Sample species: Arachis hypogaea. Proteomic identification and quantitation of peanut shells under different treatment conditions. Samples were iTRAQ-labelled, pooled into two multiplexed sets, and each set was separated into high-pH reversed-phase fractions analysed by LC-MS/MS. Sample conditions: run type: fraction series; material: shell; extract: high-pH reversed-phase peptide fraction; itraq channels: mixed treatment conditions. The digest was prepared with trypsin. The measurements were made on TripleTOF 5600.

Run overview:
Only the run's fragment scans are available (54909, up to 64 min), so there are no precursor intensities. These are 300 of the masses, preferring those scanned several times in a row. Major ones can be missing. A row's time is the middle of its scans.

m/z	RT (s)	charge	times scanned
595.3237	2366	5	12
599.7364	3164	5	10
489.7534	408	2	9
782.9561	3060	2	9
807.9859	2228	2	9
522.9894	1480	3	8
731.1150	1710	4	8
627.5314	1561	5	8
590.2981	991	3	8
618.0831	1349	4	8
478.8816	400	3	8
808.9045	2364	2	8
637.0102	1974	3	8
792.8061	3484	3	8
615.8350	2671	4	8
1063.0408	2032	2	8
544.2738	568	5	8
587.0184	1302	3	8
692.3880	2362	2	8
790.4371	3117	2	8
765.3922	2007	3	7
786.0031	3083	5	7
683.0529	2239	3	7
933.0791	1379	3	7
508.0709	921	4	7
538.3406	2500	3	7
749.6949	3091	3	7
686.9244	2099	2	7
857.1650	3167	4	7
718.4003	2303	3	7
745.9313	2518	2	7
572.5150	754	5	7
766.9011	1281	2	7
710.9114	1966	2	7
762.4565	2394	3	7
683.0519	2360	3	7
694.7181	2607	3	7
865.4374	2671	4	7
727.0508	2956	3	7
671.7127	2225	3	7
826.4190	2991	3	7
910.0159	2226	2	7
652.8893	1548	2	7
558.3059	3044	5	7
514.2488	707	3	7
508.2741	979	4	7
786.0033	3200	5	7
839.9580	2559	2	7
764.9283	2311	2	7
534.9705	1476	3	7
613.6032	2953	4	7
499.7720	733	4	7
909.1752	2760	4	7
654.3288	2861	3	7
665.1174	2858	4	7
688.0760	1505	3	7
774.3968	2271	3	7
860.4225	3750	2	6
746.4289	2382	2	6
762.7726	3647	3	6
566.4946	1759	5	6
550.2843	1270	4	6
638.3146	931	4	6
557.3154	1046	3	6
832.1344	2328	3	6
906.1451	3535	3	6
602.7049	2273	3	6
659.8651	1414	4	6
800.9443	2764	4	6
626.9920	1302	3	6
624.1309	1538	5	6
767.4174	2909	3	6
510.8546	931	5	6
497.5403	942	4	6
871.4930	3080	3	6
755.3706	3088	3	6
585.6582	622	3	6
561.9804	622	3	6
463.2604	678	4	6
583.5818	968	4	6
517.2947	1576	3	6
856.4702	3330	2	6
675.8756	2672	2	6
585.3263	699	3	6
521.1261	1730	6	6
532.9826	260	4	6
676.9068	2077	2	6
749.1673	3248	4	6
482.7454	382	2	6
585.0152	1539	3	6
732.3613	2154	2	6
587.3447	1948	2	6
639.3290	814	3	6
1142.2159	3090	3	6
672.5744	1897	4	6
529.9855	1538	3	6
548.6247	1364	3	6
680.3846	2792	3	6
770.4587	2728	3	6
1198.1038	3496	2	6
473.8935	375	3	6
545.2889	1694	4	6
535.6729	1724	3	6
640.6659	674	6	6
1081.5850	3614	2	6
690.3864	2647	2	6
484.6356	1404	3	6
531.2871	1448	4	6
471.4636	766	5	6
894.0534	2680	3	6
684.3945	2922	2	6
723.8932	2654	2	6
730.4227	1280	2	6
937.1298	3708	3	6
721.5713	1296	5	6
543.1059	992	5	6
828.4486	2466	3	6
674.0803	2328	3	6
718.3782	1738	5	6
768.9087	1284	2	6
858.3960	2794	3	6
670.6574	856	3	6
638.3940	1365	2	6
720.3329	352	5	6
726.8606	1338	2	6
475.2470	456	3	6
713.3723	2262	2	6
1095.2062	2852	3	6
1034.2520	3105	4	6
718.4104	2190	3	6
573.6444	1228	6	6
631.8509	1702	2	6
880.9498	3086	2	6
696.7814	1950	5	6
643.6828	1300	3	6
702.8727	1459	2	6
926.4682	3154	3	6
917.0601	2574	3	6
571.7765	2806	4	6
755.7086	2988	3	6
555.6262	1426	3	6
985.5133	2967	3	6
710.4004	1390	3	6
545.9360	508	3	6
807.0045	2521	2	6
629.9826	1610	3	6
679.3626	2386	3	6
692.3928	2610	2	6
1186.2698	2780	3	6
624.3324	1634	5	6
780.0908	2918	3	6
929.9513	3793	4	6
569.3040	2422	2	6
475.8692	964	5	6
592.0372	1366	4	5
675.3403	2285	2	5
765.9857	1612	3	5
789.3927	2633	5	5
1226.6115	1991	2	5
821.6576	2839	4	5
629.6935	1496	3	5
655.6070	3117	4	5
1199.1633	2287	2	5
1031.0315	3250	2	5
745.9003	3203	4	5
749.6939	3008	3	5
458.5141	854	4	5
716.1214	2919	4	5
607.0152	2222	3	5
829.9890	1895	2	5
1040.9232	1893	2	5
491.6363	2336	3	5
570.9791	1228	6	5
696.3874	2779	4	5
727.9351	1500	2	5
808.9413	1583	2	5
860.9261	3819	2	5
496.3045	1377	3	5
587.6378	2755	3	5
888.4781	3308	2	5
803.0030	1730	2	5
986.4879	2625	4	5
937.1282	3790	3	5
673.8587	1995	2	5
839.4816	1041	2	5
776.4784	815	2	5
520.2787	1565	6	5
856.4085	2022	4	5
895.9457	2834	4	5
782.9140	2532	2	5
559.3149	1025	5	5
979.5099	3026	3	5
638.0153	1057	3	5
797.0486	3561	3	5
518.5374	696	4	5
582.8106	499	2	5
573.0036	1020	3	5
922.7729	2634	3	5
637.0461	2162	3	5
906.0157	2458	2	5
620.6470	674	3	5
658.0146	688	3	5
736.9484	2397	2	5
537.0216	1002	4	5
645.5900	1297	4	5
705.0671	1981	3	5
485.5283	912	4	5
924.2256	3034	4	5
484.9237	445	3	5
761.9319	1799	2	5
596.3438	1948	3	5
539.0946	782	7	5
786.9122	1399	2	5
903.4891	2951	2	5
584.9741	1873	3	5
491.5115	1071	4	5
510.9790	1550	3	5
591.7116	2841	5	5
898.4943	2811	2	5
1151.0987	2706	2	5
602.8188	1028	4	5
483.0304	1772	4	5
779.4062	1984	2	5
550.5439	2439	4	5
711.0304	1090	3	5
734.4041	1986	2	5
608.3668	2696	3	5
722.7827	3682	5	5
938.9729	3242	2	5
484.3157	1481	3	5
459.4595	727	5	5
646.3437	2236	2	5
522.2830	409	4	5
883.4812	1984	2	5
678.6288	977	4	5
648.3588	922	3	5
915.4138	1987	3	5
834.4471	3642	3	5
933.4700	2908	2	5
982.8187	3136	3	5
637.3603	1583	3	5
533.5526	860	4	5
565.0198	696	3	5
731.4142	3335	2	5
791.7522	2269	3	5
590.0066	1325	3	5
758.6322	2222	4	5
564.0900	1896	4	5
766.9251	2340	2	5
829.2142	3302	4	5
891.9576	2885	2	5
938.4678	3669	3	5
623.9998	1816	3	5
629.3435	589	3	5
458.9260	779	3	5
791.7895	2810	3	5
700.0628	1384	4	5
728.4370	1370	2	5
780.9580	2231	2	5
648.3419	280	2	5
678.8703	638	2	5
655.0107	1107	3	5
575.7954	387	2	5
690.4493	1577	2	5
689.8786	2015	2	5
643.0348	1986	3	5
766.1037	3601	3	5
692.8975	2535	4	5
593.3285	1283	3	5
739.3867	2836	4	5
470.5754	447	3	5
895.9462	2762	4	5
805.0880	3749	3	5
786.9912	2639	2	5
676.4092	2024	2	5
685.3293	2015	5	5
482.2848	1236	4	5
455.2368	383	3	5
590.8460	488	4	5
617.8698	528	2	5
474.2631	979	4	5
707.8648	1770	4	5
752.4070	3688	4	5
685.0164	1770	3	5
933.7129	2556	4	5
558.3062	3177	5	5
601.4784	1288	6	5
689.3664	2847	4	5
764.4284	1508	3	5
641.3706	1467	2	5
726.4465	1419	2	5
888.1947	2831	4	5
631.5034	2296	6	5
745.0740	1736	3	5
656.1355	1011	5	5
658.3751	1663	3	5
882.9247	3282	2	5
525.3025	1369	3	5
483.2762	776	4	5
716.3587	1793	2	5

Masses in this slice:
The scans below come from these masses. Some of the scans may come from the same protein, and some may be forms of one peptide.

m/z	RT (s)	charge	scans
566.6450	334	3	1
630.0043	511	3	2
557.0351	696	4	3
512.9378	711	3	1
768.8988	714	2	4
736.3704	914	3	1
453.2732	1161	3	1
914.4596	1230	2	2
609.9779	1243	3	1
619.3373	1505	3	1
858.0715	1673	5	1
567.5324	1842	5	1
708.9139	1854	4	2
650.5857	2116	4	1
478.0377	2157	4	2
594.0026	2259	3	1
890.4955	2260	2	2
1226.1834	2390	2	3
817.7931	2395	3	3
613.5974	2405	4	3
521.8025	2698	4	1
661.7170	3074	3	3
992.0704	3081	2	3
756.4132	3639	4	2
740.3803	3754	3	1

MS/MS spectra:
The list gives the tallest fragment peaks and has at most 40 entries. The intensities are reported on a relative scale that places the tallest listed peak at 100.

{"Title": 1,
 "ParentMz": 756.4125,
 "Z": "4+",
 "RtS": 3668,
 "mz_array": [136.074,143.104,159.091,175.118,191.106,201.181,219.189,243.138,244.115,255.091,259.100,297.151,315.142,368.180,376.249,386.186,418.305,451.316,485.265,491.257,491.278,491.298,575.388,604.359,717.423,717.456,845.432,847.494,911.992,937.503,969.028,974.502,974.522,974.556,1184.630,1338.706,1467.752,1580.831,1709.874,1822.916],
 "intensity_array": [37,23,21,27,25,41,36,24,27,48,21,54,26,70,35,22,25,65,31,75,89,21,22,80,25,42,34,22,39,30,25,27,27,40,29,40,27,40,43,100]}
Candidate peptides:
* (itraq8)-ADILEQLILELEHSIRPAGQYPGR (0.99)
Source protein: N-alpha-acetyltransferase (Ahy_A09g046590, A0A445BQD0)
Matched peaks:
| m/z | ion |
|---|---|
| 175.118 | y(1) |
| 845.432 | y(8) |
| 1338.706 | y(12) |
| 1467.752 | y(13) |
| 1580.831 | y(14) |
| 1709.874 | y(15) |
| 911.992 | y(16)++ |
| 376.249 | b(1) |
| 491.278 | b(2) |
| 604.359 | b(3) |
| 717.456 | b(4) |
| 974.556 | b(6) |
| 1184.630 | y(11)-NH3 |
| 485.265 | internal-LELE |
| 136.074 | immonium Y |

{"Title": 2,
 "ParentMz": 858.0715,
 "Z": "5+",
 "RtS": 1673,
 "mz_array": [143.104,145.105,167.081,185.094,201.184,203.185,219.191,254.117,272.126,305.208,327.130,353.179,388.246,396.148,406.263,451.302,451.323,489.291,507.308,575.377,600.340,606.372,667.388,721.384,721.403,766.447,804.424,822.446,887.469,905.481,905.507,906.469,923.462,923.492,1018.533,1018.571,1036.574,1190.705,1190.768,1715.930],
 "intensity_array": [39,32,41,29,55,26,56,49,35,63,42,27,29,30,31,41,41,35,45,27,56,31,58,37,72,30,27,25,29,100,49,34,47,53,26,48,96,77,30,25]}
Candidate peptides:
* (itraq8)-TTVDTTLPSSVSTTTNPNDSVVAAK(itraq8)PTILVSEK(itraq8) (0.90)
Source protein: D-3-phosphoglycerate dehydrogenase (Ahy_B04g068939, A0A444ZB77)
Matched peaks:
| m/z | ion |
|---|---|
| 451.323 | y(1) |
| 667.388 | y(3) |
| 766.447 | y(4) |
| 1190.705 | y(8) |
| 406.263 | b(1) |
| 507.308 | b(2) |
| 606.372 | b(3) |
| 721.403 | b(4) |
| 822.446 | b(5) |
| 923.492 | b(6) |
| 1036.574 | b(7) |
| 489.291 | b(2)-H2O |
| 804.424 | b(5)-H2O |
| 905.481 | b(6)-H2O |
| 1018.571 | b(7)-H2O |
| 327.130 | internal-PND |
| 575.377 | internal-AAK(itraq8) |

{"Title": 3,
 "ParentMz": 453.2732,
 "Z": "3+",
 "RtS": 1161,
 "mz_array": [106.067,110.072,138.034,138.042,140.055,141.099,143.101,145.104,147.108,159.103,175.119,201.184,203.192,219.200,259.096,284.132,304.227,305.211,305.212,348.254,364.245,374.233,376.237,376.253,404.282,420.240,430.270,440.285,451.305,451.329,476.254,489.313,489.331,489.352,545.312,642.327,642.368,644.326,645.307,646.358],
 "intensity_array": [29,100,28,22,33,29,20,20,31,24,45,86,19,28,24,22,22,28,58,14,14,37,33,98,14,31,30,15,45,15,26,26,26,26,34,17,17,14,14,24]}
Candidate peptides:
* (itraq8)-ALINPDAALR (0.98)
Source protein: Zeta-carotene desaturase (Ahy_A09g044218, A0A445BJQ8)
Matched peaks:
| m/z | ion |
|---|---|
| 175.119 | y(1) |
| 430.270 | y(4) |
| 545.312 | y(5) |
| 642.368 | y(6) |
| 376.253 | b(1) |
| 489.331 | b(2) |
| 348.254 | a(1) |
| 305.212 | intact tag |

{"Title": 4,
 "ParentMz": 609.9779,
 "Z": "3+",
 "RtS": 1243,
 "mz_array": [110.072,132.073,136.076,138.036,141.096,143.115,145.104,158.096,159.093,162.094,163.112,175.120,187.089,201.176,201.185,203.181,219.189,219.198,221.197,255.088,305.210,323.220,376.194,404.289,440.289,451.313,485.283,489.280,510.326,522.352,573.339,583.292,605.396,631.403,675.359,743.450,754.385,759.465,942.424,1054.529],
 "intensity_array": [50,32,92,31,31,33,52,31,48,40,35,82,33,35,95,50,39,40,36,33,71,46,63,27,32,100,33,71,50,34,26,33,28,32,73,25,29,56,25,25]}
Candidate peptides:
* (itraq8)-YDGGGATQVWLGSGR (0.90)
Source protein: DUF7906 domain-containing protein (Ahy_A01g001087, A0A445EMB8)
Matched peaks:
| m/z | ion |
|---|---|
| 175.120 | y(1) |
| 376.194 | y(4) |
| 489.280 | y(5) |
| 675.359 | y(6) |
| 136.076 | immonium Y |
| 159.093 | immonium W |

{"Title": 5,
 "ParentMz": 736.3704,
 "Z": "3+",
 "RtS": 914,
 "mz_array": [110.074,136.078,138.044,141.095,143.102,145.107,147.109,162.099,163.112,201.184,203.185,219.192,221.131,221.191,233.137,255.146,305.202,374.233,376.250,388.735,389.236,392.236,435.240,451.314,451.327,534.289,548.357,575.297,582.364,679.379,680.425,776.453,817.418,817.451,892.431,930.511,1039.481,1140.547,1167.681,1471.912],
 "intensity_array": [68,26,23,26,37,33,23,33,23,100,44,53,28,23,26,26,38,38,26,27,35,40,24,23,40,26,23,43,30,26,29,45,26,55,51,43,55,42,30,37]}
Candidate peptides:
* (itraq8)-S(-h2o)SNIEIHTFNQSQYPR (0.30)
Source protein: UTP--glucose-1-phosphate uridylyltransferase (Ahy_A03g011249, A0A445DQ58), if the peptide is right
Matched peaks:
| m/z | ion |
|---|---|
| 435.240 | y(3) |
| 892.431 | y(7) |
| 1039.481 | y(8) |
| 1140.547 | y(9) |
| 374.233 | b(1) |
| 817.451 | b(5) |
| 930.511 | b(6) |
| 534.289 | b(7)++ |
| 255.146 | y(2)-NH3 |
| 110.074 | immonium H |
| 136.078 | immonium Y |

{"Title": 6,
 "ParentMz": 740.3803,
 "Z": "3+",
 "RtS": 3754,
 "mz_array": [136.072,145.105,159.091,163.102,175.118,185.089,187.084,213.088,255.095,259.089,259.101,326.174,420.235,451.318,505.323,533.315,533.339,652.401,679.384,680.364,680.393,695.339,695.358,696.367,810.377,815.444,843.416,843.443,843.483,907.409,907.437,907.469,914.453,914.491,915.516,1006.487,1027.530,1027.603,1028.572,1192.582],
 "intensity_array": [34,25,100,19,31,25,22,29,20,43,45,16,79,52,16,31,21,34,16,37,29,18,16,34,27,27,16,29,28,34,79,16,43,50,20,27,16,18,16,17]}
Candidate peptides:
* (itraq8)-DLFYALWVPDLFMER (0.99)
Source protein: Ribonucleoside-diphosphate reductase (Ahy_B03g063582, A0A444ZXS7)
Matched peaks:
| m/z | ion |
|---|---|
| 175.118 | y(1) |
| 695.358 | y(5) |
| 810.377 | y(6) |
| 907.437 | y(7) |
| 1006.487 | y(8) |
| 1192.582 | y(9) |
| 420.235 | b(1) |
| 533.315 | b(2) |
| 680.393 | b(3) |
| 843.443 | b(4) |
| 914.491 | b(5) |
| 505.323 | a(2) |
| 652.401 | a(3) |
| 213.088 | internal-PD |
| 136.072 | immonium Y |
| 159.091 | immonium W |

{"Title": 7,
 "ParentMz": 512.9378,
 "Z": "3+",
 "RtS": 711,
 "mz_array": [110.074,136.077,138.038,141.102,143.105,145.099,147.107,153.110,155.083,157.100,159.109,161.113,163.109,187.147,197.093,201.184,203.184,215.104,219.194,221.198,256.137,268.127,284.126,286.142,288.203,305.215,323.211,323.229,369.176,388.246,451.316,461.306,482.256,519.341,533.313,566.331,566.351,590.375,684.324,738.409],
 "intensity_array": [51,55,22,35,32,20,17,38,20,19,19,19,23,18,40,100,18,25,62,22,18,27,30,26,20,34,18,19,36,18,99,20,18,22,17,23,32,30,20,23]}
Candidate peptides:
* (ac)-ATATLSPADTDK(itraq8) (0.90)
Source protein: UTP--glucose-1-phosphate uridylyltransferase (Ahy_A03g011249, A0A445DQ58)
Matched peaks:
| m/z | ion |
|---|---|
| 451.316 | y(1) |
| 566.351 | y(2) |
| 215.104 | b(2) |
| 286.142 | b(3) |
| 197.093 | b(2)-H2O |
| 268.127 | b(3)-H2O |
| 369.176 | b(4)-H2O |
| 482.256 | b(5)-H2O |
| 284.126 | internal-PAD |
| 305.215 | intact tag |

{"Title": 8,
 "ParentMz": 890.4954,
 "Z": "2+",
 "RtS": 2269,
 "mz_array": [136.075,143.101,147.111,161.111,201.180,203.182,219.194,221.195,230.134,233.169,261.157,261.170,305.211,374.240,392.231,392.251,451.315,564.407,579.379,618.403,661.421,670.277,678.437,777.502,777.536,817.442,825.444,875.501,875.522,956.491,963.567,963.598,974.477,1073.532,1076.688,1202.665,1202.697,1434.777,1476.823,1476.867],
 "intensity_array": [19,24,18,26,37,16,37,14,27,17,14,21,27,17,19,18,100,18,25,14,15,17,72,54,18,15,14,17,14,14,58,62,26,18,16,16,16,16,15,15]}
Candidate peptides:
* IFNTNNLWVNLK(itraq8) (0.99)
Source protein: UTP--glucose-1-phosphate uridylyltransferase (Ahy_A03g011249, A0A445DQ58)
Matched peaks:
| m/z | ion |
|---|---|
| 451.315 | y(1) |
| 564.407 | y(2) |
| 678.437 | y(3) |
| 777.502 | y(4) |
| 963.598 | y(5) |
| 1076.688 | y(6) |
| 261.157 | b(2) |
| 661.421 | y(3)-NH3 |
| 825.444 | y(11)-NH3++ |
| 233.169 | a(2) |
| 305.211 | intact tag |

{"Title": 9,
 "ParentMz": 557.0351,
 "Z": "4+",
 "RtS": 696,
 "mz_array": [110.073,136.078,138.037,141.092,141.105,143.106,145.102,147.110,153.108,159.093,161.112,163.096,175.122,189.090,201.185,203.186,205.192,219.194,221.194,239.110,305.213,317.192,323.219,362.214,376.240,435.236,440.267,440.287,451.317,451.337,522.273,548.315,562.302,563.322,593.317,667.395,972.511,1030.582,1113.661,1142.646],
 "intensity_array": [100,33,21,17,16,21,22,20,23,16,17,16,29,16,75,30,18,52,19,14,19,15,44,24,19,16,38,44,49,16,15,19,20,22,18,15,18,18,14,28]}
Candidate peptides:
* (itraq8)-SSNIEIHTFNQSQYPR (0.60)
Source protein: UTP--glucose-1-phosphate uridylyltransferase (Ahy_A03g011249, A0A445DQ58), if the peptide is right
Matched peaks:
| m/z | ion |
|---|---|
| 175.122 | y(1) |
| 435.236 | y(3) |
| 593.317 | b(3) |
| 110.073 | immonium H |
| 136.078 | immonium Y |
| 305.213 | intact tag |

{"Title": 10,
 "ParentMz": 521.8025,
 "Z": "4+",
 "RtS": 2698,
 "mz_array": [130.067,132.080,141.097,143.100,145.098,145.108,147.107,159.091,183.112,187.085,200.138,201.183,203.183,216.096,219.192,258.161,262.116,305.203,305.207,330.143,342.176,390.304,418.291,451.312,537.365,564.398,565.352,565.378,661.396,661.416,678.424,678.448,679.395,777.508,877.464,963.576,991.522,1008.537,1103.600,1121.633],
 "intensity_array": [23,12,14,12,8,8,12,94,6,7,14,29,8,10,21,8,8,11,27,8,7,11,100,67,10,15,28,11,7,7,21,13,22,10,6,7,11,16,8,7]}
Relative to scan 8, this peptide measures about 304.20 Da heavier. Shared peaks include scan 8's y(1), y(2), y(3) and y(4). Moved by the same mass: scan 8's b(2) to 565.352.
Candidate peptides:
* (itraq8)-IFNTNNLWVNLK(itraq8) (0.99)
Source protein: UTP--glucose-1-phosphate uridylyltransferase (Ahy_A03g011249, A0A445DQ58)
Matched peaks:
| m/z | ion |
|---|---|
| 451.312 | y(1) |
| 564.398 | y(2) |
| 678.448 | y(3) |
| 777.508 | y(4) |
| 963.576 | y(5) |
| 418.291 | b(1) |
| 565.352 | b(2) |
| 679.395 | b(3) |
| 1008.537 | b(6) |
| 1121.633 | b(7) |
| 661.416 | y(3)-NH3 |
| 661.396 | b(3)-H2O |
| 877.464 | b(5)-NH3 |
| 991.522 | b(6)-NH3 |
| 1103.600 | b(7)-H2O |
| 390.304 | a(1) |
| 537.365 | a(2) |
| 216.096 | internal-NT |
| 262.116 | internal-FN |
| 342.176 | internal-NNL |
| 159.091 | immonium W |

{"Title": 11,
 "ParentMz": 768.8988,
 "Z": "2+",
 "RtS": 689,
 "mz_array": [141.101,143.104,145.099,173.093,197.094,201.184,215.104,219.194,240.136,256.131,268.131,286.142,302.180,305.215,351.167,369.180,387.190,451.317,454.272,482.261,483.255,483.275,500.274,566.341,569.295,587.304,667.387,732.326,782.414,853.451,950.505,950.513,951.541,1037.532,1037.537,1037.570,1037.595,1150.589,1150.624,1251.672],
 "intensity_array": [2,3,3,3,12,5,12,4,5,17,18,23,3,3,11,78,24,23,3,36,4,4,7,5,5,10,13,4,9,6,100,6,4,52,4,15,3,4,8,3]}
The same neutral mass as scan 7, in a different charge state and at about the same time. Recurring here: scan 7's b(2), b(3), y(1) and y(2).
Candidate peptides:
* (ac)-ATATLSPADTDK(itraq8) (0.99)
Source protein: UTP--glucose-1-phosphate uridylyltransferase (Ahy_A03g011249, A0A445DQ58)
Matched peaks:
| m/z | ion |
|---|---|
| 451.317 | y(1) |
| 566.341 | y(2) |
| 667.387 | y(3) |
| 782.414 | y(4) |
| 853.451 | y(5) |
| 950.513 | y(6) |
| 1037.537 | y(7) |
| 1150.624 | y(8) |
| 1251.672 | y(9) |
| 215.104 | b(2) |
| 286.142 | b(3) |
| 387.190 | b(4) |
| 500.274 | b(5) |
| 587.304 | b(6) |
| 197.094 | b(2)-H2O |
| 268.131 | b(3)-H2O |
| 369.180 | b(4)-H2O |
| 482.261 | b(5)-H2O |
| 569.295 | b(6)-H2O |
| 173.093 | internal-TA |
| 256.131 | internal-SPA |

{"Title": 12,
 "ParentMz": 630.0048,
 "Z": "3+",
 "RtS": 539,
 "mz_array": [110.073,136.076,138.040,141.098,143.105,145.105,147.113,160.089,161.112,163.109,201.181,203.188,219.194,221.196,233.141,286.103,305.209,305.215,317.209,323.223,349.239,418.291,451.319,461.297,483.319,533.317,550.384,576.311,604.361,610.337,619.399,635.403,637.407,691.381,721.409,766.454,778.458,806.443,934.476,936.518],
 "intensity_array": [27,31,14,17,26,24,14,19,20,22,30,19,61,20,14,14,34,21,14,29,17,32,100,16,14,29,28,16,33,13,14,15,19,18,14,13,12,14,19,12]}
Candidate peptides:
* (itraq8)-IDASNETSESVK(itraq8) (0.99)
Source protein: GrpE protein homolog (Ahy_A07g031245, A0A445C3C5)
Matched peaks:
| m/z | ion |
|---|---|
| 451.319 | y(1) |
| 550.384 | y(2) |
| 637.407 | y(3) |
| 766.454 | y(4) |
| 418.291 | b(1) |
| 533.317 | b(2) |
| 604.361 | b(3) |
| 691.381 | b(4) |
| 934.476 | b(6) |
| 619.399 | y(3)-H2O |
| 936.518 | y(6)-H2O |
| 305.209 | intact tag |

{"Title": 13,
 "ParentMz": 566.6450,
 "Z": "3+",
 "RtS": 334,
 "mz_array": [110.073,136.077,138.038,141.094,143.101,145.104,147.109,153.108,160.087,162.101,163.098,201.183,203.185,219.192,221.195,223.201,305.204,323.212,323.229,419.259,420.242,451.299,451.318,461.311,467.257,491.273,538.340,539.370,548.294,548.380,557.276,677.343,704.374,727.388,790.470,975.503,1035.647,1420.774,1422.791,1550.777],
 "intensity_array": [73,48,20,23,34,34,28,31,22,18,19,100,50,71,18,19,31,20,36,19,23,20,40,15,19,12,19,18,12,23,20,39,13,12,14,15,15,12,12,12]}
Candidate peptides:
* (itraq8)-NEELNAGGASK(itraq8) (0.90)
Source protein: N-alpha-acetyltransferase (Ahy_A09g046590, A0A445BQD0)
Matched peaks:
| m/z | ion |
|---|---|
| 451.318 | y(1) |
| 538.340 | y(2) |
| 419.259 | b(1) |
| 548.294 | b(2) |
| 677.343 | b(3) |
| 975.503 | b(6) |

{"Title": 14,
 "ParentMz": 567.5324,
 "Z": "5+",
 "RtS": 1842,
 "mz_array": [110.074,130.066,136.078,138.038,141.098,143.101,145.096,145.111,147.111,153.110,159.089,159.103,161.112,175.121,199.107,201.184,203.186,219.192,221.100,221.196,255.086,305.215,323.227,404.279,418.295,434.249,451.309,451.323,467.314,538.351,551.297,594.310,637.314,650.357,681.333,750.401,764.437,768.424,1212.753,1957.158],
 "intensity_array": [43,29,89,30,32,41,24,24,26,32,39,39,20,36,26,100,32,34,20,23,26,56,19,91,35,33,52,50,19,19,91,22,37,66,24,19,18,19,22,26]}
Candidate peptides:
* (itraq8)-VPGFRPGK(itraq8)PVPESILVGYVGR with an M+1 precursor (0.75)
Source protein: peptidylprolyl isomerase (Ahy_B07g088718, A0A444YFA4), if the peptide is right
Matched peaks:
| m/z | ion |
|---|---|
| 175.121 | y(1) |
| 551.297 | y(5) |
| 650.357 | y(6) |
| 404.279 | b(1) |
| 1957.158 | b(13) |
| 136.078 | immonium Y |
| 305.215 | intact tag |

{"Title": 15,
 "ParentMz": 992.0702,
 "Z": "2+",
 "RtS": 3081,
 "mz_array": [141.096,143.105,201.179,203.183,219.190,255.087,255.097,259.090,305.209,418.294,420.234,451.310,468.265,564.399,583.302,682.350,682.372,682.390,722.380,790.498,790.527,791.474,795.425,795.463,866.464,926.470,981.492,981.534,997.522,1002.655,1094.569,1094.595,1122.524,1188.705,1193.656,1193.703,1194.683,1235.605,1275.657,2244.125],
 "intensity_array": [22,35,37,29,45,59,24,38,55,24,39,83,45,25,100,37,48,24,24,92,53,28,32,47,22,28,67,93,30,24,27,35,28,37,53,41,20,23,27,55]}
Candidate peptides:
* (itraq8)-YDVLADIVPEIK(itraq8) (0.99)
Source protein: peptidylprolyl isomerase (Ahy_B07g088718, A0A444YFA4)
Matched peaks:
| m/z | ion |
|---|---|
| 451.310 | y(1) |
| 564.399 | y(2) |
| 790.498 | y(4) |
| 1002.655 | y(6) |
| 1188.705 | y(8) |
| 583.302 | b(2) |
| 682.372 | b(3) |
| 795.463 | b(4) |
| 981.534 | b(6) |
| 1094.595 | b(7) |
| 1193.656 | b(8) |
| 305.209 | intact tag |

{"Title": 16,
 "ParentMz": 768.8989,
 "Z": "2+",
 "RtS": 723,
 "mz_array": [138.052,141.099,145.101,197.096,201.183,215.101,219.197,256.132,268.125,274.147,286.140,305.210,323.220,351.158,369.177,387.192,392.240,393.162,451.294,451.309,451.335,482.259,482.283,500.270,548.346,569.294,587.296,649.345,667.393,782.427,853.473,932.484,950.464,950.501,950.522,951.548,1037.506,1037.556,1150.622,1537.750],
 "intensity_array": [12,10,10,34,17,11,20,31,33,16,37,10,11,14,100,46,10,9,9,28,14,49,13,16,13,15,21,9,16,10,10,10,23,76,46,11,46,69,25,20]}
The same precursor as scan 11. Shared peaks include that scan's b(4), b(5), b(6), y(3), y(4), y(6), y(7) and y(8).
Candidate peptides:
* (ac)-ATATLSPADTDK(itraq8) (0.99)
Source protein: UTP--glucose-1-phosphate uridylyltransferase (Ahy_A03g011249, A0A445DQ58)
Matched peaks:
| m/z | ion |
|---|---|
| 667.393 | y(3) |
| 782.427 | y(4) |
| 853.473 | y(5) |
| 950.501 | y(6) |
| 1037.556 | y(7) |
| 1150.622 | y(8) |
| 215.101 | b(2) |
| 286.140 | b(3) |
| 387.192 | b(4) |
| 500.270 | b(5) |
| 587.296 | b(6) |
| 932.484 | y(6)-H2O |
| 197.096 | b(2)-H2O |
| 268.125 | b(3)-H2O |
| 369.177 | b(4)-H2O |
| 482.259 | b(5)-H2O |
| 569.294 | b(6)-H2O |
| 305.210 | intact tag |

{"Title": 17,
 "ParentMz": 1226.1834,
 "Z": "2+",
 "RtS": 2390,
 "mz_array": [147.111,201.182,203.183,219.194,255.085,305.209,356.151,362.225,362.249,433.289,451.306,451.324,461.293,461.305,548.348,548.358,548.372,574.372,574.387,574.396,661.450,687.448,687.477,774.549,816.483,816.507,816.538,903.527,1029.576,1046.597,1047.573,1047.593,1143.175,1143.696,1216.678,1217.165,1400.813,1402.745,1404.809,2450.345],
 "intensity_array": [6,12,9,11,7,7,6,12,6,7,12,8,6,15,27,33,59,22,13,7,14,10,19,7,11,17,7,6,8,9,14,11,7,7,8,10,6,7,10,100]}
Candidate peptides:
* (itraq8)-GVLLESGSPEEFQLLPK(itraq8) (0.99)
Source protein: monodehydroascorbate reductase (NADH) (Ahy_B03g064228, A0A444ZZ66)
Matched peaks:
| m/z | ion |
|---|---|
| 451.324 | y(1) |
| 548.372 | y(2) |
| 661.450 | y(3) |
| 774.549 | y(4) |
| 1404.809 | y(9) |
| 461.305 | b(2) |
| 574.387 | b(3) |
| 687.477 | b(4) |
| 816.507 | b(5) |
| 1047.593 | b(8) |
| 1402.745 | b(11) |
| 1029.576 | b(8)-H2O |

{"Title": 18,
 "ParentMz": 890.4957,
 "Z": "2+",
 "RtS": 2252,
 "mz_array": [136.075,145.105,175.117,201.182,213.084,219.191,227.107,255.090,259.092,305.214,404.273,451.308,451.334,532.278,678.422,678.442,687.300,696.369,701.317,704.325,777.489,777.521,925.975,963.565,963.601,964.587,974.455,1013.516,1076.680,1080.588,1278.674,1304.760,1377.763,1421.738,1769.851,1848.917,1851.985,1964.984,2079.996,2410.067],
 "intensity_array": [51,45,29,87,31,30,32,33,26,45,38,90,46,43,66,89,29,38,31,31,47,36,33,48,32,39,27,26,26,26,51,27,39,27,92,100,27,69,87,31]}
The same precursor as scan 8 and at about the same time. Shared peaks include scan 8's y(3), y(5) and y(6).
Candidate peptides:
* IFNTNNLWVNLK(itraq8) (0.90)
Source protein: UTP--glucose-1-phosphate uridylyltransferase (Ahy_A03g011249, A0A445DQ58)
Matched peaks:
| m/z | ion |
|---|---|
| 678.442 | y(3) |
| 777.521 | y(4) |
| 963.601 | y(5) |
| 1076.680 | y(6) |
| 1304.760 | y(8) |
| 704.325 | b(6) |
| 687.300 | b(6)-NH3 |
| 305.214 | intact tag |

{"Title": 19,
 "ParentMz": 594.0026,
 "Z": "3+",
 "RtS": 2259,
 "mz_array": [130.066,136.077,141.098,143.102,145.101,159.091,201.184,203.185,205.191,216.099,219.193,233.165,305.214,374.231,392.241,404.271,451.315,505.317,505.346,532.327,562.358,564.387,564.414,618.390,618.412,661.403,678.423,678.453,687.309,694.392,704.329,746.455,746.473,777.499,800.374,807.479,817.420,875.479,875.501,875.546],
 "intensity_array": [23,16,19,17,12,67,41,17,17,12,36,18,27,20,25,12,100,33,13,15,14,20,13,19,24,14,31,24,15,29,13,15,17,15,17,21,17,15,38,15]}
The same neutral mass as scan 8, at another charge and at about the same time. The peaks in common include scan 8's y(1), y(3) and y(4).
Candidate peptides:
* IFNTNNLWVNLK(itraq8) (0.75)
Source protein: UTP--glucose-1-phosphate uridylyltransferase (Ahy_A03g011249, A0A445DQ58), if the peptide is right
Matched peaks:
| m/z | ion |
|---|---|
| 451.315 | y(1) |
| 564.387 | y(2) |
| 678.453 | y(3) |
| 777.499 | y(4) |
| 704.329 | b(6) |
| 817.420 | b(7) |
| 661.403 | y(3)-NH3 |
| 694.392 | y(9)-H2O++ |
| 687.309 | b(6)-NH3 |
| 800.374 | b(7)-NH3 |
| 233.165 | a(2) |
| 159.091 | immonium W |

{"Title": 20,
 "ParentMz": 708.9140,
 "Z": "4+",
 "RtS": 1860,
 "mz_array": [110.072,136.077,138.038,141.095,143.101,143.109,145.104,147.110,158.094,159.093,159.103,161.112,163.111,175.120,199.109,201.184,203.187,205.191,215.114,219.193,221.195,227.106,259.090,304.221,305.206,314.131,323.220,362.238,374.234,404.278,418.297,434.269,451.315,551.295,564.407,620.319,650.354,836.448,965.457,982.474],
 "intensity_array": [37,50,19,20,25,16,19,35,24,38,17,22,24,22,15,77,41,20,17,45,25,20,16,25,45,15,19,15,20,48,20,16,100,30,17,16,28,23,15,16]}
Candidate peptides:
* (itraq8)-VPGFRPGK(itraq8)PVPESILVGYVGR (0.60)
Source protein: peptidylprolyl isomerase (Ahy_B07g088718, A0A444YFA4), if the peptide is right
Matched peaks:
| m/z | ion |
|---|---|
| 175.120 | y(1) |
| 551.295 | y(5) |
| 650.354 | y(6) |
| 404.278 | b(1) |
| 158.094 | y(1)-NH3 |
| 215.114 | y(2)-NH3 |
| 136.077 | immonium Y |

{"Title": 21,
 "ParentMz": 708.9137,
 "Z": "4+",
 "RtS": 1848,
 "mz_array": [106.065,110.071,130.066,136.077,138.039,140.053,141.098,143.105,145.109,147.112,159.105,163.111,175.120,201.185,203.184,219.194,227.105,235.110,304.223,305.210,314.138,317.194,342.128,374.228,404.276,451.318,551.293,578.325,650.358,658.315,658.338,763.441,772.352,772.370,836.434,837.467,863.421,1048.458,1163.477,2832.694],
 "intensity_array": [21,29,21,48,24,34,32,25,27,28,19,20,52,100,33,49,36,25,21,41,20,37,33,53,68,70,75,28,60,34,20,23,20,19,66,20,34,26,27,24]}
Candidate peptides:
* (itraq8)-VPGFRPGK(itraq8)PVPESILVGYVGR (0.90)
Source protein: peptidylprolyl isomerase (Ahy_B07g088718, A0A444YFA4)
Matched peaks:
| m/z | ion |
|---|---|
| 175.120 | y(1) |
| 551.293 | y(5) |
| 650.358 | y(6) |
| 763.441 | y(7) |
| 404.276 | b(1) |
| 136.077 | immonium Y |
| 305.210 | intact tag |

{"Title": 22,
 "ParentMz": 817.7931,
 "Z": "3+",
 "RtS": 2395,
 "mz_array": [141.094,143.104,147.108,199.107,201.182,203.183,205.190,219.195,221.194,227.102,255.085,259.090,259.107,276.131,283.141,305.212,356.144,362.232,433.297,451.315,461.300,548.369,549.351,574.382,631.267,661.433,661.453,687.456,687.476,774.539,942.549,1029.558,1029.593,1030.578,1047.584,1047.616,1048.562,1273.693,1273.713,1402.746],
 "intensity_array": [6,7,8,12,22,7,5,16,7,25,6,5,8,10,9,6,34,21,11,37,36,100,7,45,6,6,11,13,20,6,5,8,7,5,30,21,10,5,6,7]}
Same neutral mass as scan 17, in a different charge state and at about the same time. Recurring here: that scan's b(3), b(4), b(8), b(11), y(1), y(2), y(3) and y(4).
Candidate peptides:
* (itraq8)-GVLLESGSPEEFQLLPK(itraq8) (0.99)
Source protein: monodehydroascorbate reductase (NADH) (Ahy_B03g064228, A0A444ZZ66)
Matched peaks:
| m/z | ion |
|---|---|
| 451.315 | y(1) |
| 548.369 | y(2) |
| 661.453 | y(3) |
| 774.539 | y(4) |
| 362.232 | b(1) |
| 461.300 | b(2) |
| 574.382 | b(3) |
| 687.476 | b(4) |
| 1047.584 | b(8) |
| 1273.693 | b(10) |
| 1402.746 | b(11) |
| 942.549 | b(7)-H2O |
| 1029.593 | b(8)-H2O |
| 199.107 | internal-PE-CO |
| 227.102 | internal-PE |
| 259.090 | internal-EE |
| 276.131 | internal-FQ |
| 356.144 | internal-PEE |
| 631.267 | internal-PEEFQ |
| 305.212 | intact tag |

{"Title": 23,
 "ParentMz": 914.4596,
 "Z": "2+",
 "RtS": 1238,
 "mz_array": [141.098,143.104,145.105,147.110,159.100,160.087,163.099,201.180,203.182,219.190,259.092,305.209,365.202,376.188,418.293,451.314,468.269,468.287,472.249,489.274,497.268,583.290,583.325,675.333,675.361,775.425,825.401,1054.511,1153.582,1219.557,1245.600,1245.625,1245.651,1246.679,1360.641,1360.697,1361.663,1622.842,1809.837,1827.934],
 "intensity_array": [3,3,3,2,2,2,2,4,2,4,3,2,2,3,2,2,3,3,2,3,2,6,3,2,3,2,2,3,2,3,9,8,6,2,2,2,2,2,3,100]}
The same neutral mass as scan 4, in a different charge state and at about the same time. The peaks in common include scan 4's y(4), y(5) and y(6).
Candidate peptides:
* (itraq8)-YDGGGATQVWLGSGR (0.90)
Source protein: DUF7906 domain-containing protein (Ahy_A01g001087, A0A445EMB8)
Matched peaks:
| m/z | ion |
|---|---|
| 376.188 | y(4) |
| 489.274 | y(5) |
| 675.361 | y(6) |
| 1245.625 | y(13) |
| 1360.641 | y(14) |
| 468.269 | b(1) |
| 583.290 | b(2) |
| 825.401 | b(6) |
| 1054.511 | b(8) |
| 1153.582 | b(9) |
| 472.249 | y(5)-NH3 |
| 305.209 | intact tag |

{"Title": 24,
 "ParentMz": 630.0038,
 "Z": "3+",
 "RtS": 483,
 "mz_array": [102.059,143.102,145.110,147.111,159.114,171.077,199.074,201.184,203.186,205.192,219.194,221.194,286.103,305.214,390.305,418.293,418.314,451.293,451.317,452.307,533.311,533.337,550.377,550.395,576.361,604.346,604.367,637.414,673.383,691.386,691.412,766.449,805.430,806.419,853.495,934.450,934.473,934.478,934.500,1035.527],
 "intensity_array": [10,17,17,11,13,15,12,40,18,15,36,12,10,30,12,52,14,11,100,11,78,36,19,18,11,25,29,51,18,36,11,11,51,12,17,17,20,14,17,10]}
The same precursor as scan 12. Recurring here: scan 12's b(1), b(3), b(4), b(6), y(1), y(2), y(3) and y(4).
Candidate peptides:
* (itraq8)-IDASNETSESVK(itraq8) (0.99)
Source protein: GrpE protein homolog (Ahy_A07g031245, A0A445C3C5)
Matched peaks:
| m/z | ion |
|---|---|
| 451.317 | y(1) |
| 550.395 | y(2) |
| 637.414 | y(3) |
| 766.449 | y(4) |
| 853.495 | y(5) |
| 418.293 | b(1) |
| 604.367 | b(3) |
| 691.386 | b(4) |
| 805.430 | b(5) |
| 934.478 | b(6) |
| 1035.527 | b(7) |
| 673.383 | b(4)-H2O |
| 390.305 | a(1) |
| 576.361 | a(3) |
| 305.214 | intact tag |

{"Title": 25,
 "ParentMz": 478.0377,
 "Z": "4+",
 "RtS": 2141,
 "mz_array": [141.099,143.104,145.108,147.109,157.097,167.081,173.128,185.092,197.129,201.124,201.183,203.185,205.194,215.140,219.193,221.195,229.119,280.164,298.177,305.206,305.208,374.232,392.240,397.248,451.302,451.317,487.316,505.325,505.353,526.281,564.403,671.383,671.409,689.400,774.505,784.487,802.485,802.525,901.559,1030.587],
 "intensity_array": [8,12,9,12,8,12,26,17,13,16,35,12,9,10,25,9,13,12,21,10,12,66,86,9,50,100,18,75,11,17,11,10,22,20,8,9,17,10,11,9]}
Candidate peptides:
* (itraq8)-SIPSIVELDSLK(itraq8) (0.99)
Source protein: UTP--glucose-1-phosphate uridylyltransferase (Ahy_A03g011249, A0A445DQ58)
Matched peaks:
| m/z | ion |
|---|---|
| 451.317 | y(1) |
| 564.403 | y(2) |
| 392.240 | b(1) |
| 505.325 | b(2) |
| 689.400 | b(4) |
| 802.485 | b(5) |
| 901.559 | b(6) |
| 1030.587 | b(7) |
| 487.316 | b(2)-H2O |
| 671.409 | b(4)-H2O |
| 784.487 | b(5)-H2O |
| 157.097 | internal-PS-CO |
| 167.081 | internal-PS-H2O |
| 173.128 | internal-SI-CO |
| 185.092 | internal-PS |
| 201.124 | internal-SI |
| 229.119 | internal-VE |
| 526.281 | internal-PSIVE |
| 305.208 | intact tag |

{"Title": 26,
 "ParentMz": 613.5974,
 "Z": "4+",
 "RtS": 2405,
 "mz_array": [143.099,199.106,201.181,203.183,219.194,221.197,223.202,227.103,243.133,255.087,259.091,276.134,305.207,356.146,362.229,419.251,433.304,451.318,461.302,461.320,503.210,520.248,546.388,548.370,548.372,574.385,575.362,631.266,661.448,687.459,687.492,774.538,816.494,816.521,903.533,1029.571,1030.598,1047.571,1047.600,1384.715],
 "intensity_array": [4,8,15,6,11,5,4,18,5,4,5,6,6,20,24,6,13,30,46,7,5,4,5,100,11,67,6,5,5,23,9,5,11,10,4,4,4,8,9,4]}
The same neutral mass as scan 22, in a different charge state and at about the same time. Shared peaks include that scan's b(1), b(2), b(3), b(8), y(1), y(2), y(3) and y(4).
Candidate peptides:
* (itraq8)-GVLLESGSPEEFQLLPK(itraq8) (0.99)
Source protein: monodehydroascorbate reductase (NADH) (Ahy_B03g064228, A0A444ZZ66)
Matched peaks:
| m/z | ion |
|---|---|
| 451.318 | y(1) |
| 548.372 | y(2) |
| 661.448 | y(3) |
| 774.538 | y(4) |
| 362.229 | b(1) |
| 461.302 | b(2) |
| 574.385 | b(3) |
| 687.459 | b(4) |
| 816.521 | b(5) |
| 903.533 | b(6) |
| 1047.600 | b(8) |
| 1029.571 | b(8)-H2O |
| 1384.715 | b(11)-H2O |
| 433.304 | a(2) |
| 546.388 | a(3) |
| 199.106 | internal-PE-CO |
| 227.103 | internal-PE |
| 243.133 | internal-LE |
| 259.091 | internal-EE |
| 276.134 | internal-FQ |
| 356.146 | internal-PEE |
| 503.210 | internal-PEEF |
| 631.266 | internal-PEEFQ |

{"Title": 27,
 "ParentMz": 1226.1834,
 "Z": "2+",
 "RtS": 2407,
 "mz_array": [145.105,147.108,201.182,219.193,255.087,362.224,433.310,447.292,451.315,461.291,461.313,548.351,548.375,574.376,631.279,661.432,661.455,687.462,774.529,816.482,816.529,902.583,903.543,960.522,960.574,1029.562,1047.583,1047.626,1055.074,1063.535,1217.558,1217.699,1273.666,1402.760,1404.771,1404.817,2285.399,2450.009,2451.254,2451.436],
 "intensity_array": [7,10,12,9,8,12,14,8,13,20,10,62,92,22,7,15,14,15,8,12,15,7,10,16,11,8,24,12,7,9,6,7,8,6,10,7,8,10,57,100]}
Same precursor as scan 17 and at about the same time. The peaks in common include scan 17's b(3), b(4), b(8), b(11), y(1), y(2), y(3) and y(9).
Candidate peptides:
* (itraq8)-GVLLESGSPEEFQLLPK(itraq8) (0.99)
Source protein: monodehydroascorbate reductase (NADH) (Ahy_B03g064228, A0A444ZZ66)
Matched peaks:
| m/z | ion |
|---|---|
| 451.315 | y(1) |
| 548.375 | y(2) |
| 661.455 | y(3) |
| 774.529 | y(4) |
| 902.583 | y(5) |
| 1404.817 | y(9) |
| 574.376 | b(3) |
| 687.462 | b(4) |
| 816.529 | b(5) |
| 903.543 | b(6) |
| 960.574 | b(7) |
| 1047.583 | b(8) |
| 1402.760 | b(11) |
| 433.310 | a(2) |
| 1217.699 | precursor-NH3++ |

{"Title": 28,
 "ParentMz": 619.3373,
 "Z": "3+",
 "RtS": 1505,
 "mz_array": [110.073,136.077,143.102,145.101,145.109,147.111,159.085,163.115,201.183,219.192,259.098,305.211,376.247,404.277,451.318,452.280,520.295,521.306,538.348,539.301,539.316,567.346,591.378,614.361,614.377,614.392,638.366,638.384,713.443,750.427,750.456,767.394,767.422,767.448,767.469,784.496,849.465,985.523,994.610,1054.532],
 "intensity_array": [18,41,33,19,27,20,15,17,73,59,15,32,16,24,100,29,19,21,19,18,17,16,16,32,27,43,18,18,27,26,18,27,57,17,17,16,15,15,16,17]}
Candidate peptides:
* (itraq8)-FSVEMSSAVYK(itraq8) (0.99)
Source protein: Lipoxygenase (Pnlox3, Q4JME6)
Matched peaks:
| m/z | ion |
|---|---|
| 451.318 | y(1) |
| 614.377 | y(2) |
| 713.443 | y(3) |
| 784.496 | y(4) |
| 452.280 | b(1) |
| 539.316 | b(2) |
| 638.384 | b(3) |
| 767.422 | b(4) |
| 767.469 | y(4)-NH3 |
| 521.306 | b(2)-H2O |
| 1054.532 | b(7)-H2O |
| 136.077 | immonium Y |
| 305.211 | intact tag |

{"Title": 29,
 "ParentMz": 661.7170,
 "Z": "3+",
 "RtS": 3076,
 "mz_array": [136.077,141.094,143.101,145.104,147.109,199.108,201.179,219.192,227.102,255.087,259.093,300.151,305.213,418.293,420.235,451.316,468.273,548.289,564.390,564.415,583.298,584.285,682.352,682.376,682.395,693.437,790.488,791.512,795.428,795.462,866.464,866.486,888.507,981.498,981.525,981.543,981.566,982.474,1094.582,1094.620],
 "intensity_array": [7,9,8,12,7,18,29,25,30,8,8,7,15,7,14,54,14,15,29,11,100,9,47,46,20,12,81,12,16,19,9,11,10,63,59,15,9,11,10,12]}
The same neutral mass as scan 15, in a different charge state and at about the same time. The peaks in common include that scan's b(2), b(3), b(4), b(6), y(1), y(2) and y(4).
Candidate peptides:
* (itraq8)-YDVLADIVPEIK(itraq8) (0.99)
Source protein: peptidylprolyl isomerase (Ahy_B07g088718, A0A444YFA4)
Matched peaks:
| m/z | ion |
|---|---|
| 451.316 | y(1) |
| 564.390 | y(2) |
| 693.437 | y(3) |
| 790.488 | y(4) |
| 468.273 | b(1) |
| 583.298 | b(2) |
| 682.376 | b(3) |
| 795.462 | b(4) |
| 866.486 | b(5) |
| 981.525 | b(6) |
| 1094.620 | b(7) |
| 199.108 | internal-PE-CO |
| 227.102 | internal-PE |
| 136.077 | immonium Y |
| 305.213 | intact tag |

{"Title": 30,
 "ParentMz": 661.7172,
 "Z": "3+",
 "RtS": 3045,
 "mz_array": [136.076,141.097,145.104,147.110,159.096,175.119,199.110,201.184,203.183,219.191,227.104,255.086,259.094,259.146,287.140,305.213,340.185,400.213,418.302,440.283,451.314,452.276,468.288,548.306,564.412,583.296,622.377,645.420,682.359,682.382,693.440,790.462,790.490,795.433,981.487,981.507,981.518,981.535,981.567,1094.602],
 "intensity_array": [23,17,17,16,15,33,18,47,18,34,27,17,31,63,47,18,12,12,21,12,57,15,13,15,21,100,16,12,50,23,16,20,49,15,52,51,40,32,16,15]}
The same precursor as scan 29. Shared peaks include scan 29's b(2), b(3), b(6), b(7), y(1), y(3) and y(4).
Candidate peptides:
* (itraq8)-YDVLADIVPEIK(itraq8) (0.99)
Source protein: peptidylprolyl isomerase (Ahy_B07g088718, A0A444YFA4)
Matched peaks:
| m/z | ion |
|---|---|
| 451.314 | y(1) |
| 564.412 | y(2) |
| 693.440 | y(3) |
| 790.490 | y(4) |
| 583.296 | b(2) |
| 682.382 | b(3) |
| 981.518 | b(6) |
| 1094.602 | b(7) |
| 440.283 | a(1) |
| 340.185 | internal-PEI |
| 136.076 | immonium Y |
| 305.213 | intact tag |

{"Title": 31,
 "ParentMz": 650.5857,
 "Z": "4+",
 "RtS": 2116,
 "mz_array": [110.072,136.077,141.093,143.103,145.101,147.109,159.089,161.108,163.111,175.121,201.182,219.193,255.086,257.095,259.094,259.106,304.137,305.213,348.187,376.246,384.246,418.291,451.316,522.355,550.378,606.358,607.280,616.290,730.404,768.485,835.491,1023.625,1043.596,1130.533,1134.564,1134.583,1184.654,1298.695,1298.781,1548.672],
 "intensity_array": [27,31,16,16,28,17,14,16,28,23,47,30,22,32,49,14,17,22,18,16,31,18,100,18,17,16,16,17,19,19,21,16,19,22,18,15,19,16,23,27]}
Candidate peptides:
* (itraq8)-HQQDMGETMGELGLAFVK(itraq8) (0.90)
Source protein: PX domain-containing protein (Ahy_B07g088085, A0A444YDM6)
Matched peaks:
| m/z | ion |
|---|---|
| 451.316 | y(1) |
| 550.378 | y(2) |
| 768.485 | y(4) |
| 1130.533 | b(7) |
| 616.290 | b(8)++ |
| 1548.672 | b(11) |
| 607.280 | b(8)-H2O++ |
| 110.072 | immonium H |
| 305.213 | intact tag |

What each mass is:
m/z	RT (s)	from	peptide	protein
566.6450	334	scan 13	(itraq8)-NEELNAGGASK(itraq8)	N-alpha-acetyltransferase (A0A445BQD0)
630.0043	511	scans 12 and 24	(itraq8)-IDASNETSESVK(itraq8)	GrpE protein homolog (A0A445C3C5)
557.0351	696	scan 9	(itraq8)-SSNIEIHTFNQSQYPR (uncertain)	UTP--glucose-1-phosphate uridylyltransferase (A0A445DQ58), if the peptide is right
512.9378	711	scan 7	(ac)-ATATLSPADTDK(itraq8)	UTP--glucose-1-phosphate uridylyltransferase (A0A445DQ58)
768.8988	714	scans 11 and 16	(ac)-ATATLSPADTDK(itraq8)	UTP--glucose-1-phosphate uridylyltransferase (A0A445DQ58)
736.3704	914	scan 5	(itraq8)-S(-h2o)SNIEIHTFNQSQYPR (only a guess)	UTP--glucose-1-phosphate uridylyltransferase (A0A445DQ58), if the peptide is right
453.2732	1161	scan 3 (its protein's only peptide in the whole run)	(itraq8)-ALINPDAALR	Zeta-carotene desaturase (A0A445BJQ8) (rests on one peptide)
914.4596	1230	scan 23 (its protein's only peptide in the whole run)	(itraq8)-YDGGGATQVWLGSGR	DUF7906 domain-containing protein (A0A445EMB8) (rests on one peptide)
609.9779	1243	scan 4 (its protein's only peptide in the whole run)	(itraq8)-YDGGGATQVWLGSGR	DUF7906 domain-containing protein (A0A445EMB8) (rests on one peptide)
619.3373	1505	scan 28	(itraq8)-FSVEMSSAVYK(itraq8)	Pnlox3
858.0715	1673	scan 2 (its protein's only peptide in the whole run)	(itraq8)-TTVDTTLPSSVSTTTNPNDSVVAAK(itraq8)PTILVSEK(itraq8)	D-3-phosphoglycerate dehydrogenase (A0A444ZB77) (rests on one peptide)
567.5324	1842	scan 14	(itraq8)-VPGFRPGK(itraq8)PVPESILVGYVGR with an M+1 precursor (uncertain)	peptidylprolyl isomerase (A0A444YFA4), if the peptide is right
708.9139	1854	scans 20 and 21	(itraq8)-VPGFRPGK(itraq8)PVPESILVGYVGR	peptidylprolyl isomerase (A0A444YFA4)
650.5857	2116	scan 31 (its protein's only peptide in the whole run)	(itraq8)-HQQDMGETMGELGLAFVK(itraq8)	PX domain-containing protein (A0A444YDM6) (rests on one peptide)
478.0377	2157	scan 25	(itraq8)-SIPSIVELDSLK(itraq8)	UTP--glucose-1-phosphate uridylyltransferase (A0A445DQ58)
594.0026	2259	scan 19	IFNTNNLWVNLK(itraq8) (uncertain)	UTP--glucose-1-phosphate uridylyltransferase (A0A445DQ58), if the peptide is right
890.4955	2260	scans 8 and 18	IFNTNNLWVNLK(itraq8)	UTP--glucose-1-phosphate uridylyltransferase (A0A445DQ58)
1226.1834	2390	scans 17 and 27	(itraq8)-GVLLESGSPEEFQLLPK(itraq8)	monodehydroascorbate reductase (NADH) (A0A444ZZ66)
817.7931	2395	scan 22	(itraq8)-GVLLESGSPEEFQLLPK(itraq8)	monodehydroascorbate reductase (NADH) (A0A444ZZ66)
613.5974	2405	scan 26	(itraq8)-GVLLESGSPEEFQLLPK(itraq8)	monodehydroascorbate reductase (NADH) (A0A444ZZ66)
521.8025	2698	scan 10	(itraq8)-IFNTNNLWVNLK(itraq8)	UTP--glucose-1-phosphate uridylyltransferase (A0A445DQ58)
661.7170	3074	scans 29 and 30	(itraq8)-YDVLADIVPEIK(itraq8)	peptidylprolyl isomerase (A0A444YFA4)
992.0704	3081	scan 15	(itraq8)-YDVLADIVPEIK(itraq8)	peptidylprolyl isomerase (A0A444YFA4)
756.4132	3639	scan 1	(itraq8)-ADILEQLILELEHSIRPAGQYPGR	N-alpha-acetyltransferase (A0A445BQD0)
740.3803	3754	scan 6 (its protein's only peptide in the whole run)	(itraq8)-DLFYALWVPDLFMER	Ribonucleoside-diphosphate reductase (A0A444ZXS7) (rests on one peptide)

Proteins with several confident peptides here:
- Scans 1 and 13: 2 peptides of N-alpha-acetyltransferase (Ahy_A09g046590, A0A445BQD0). These scans cover residues 347-370 and 617-627 of its 900 residues.
- Scans 7, 8, 10, 11, 16, 18 and 25: 3 peptides of UTP--glucose-1-phosphate uridylyltransferase (Ahy_A03g011249, A0A445DQ58). These scans cover residues 2-13, 297-308 and 418-429 of its 475 residues. Scans 5, 9 and 19 may belong here too.
- Scans 15, 21, 29 and 30: 2 peptides of peptidylprolyl isomerase (Ahy_B07g088718, A0A444YFA4). These scans cover residues 145-165 and 218-229 of its 556 residues. Scans 14 and 20 may belong here too.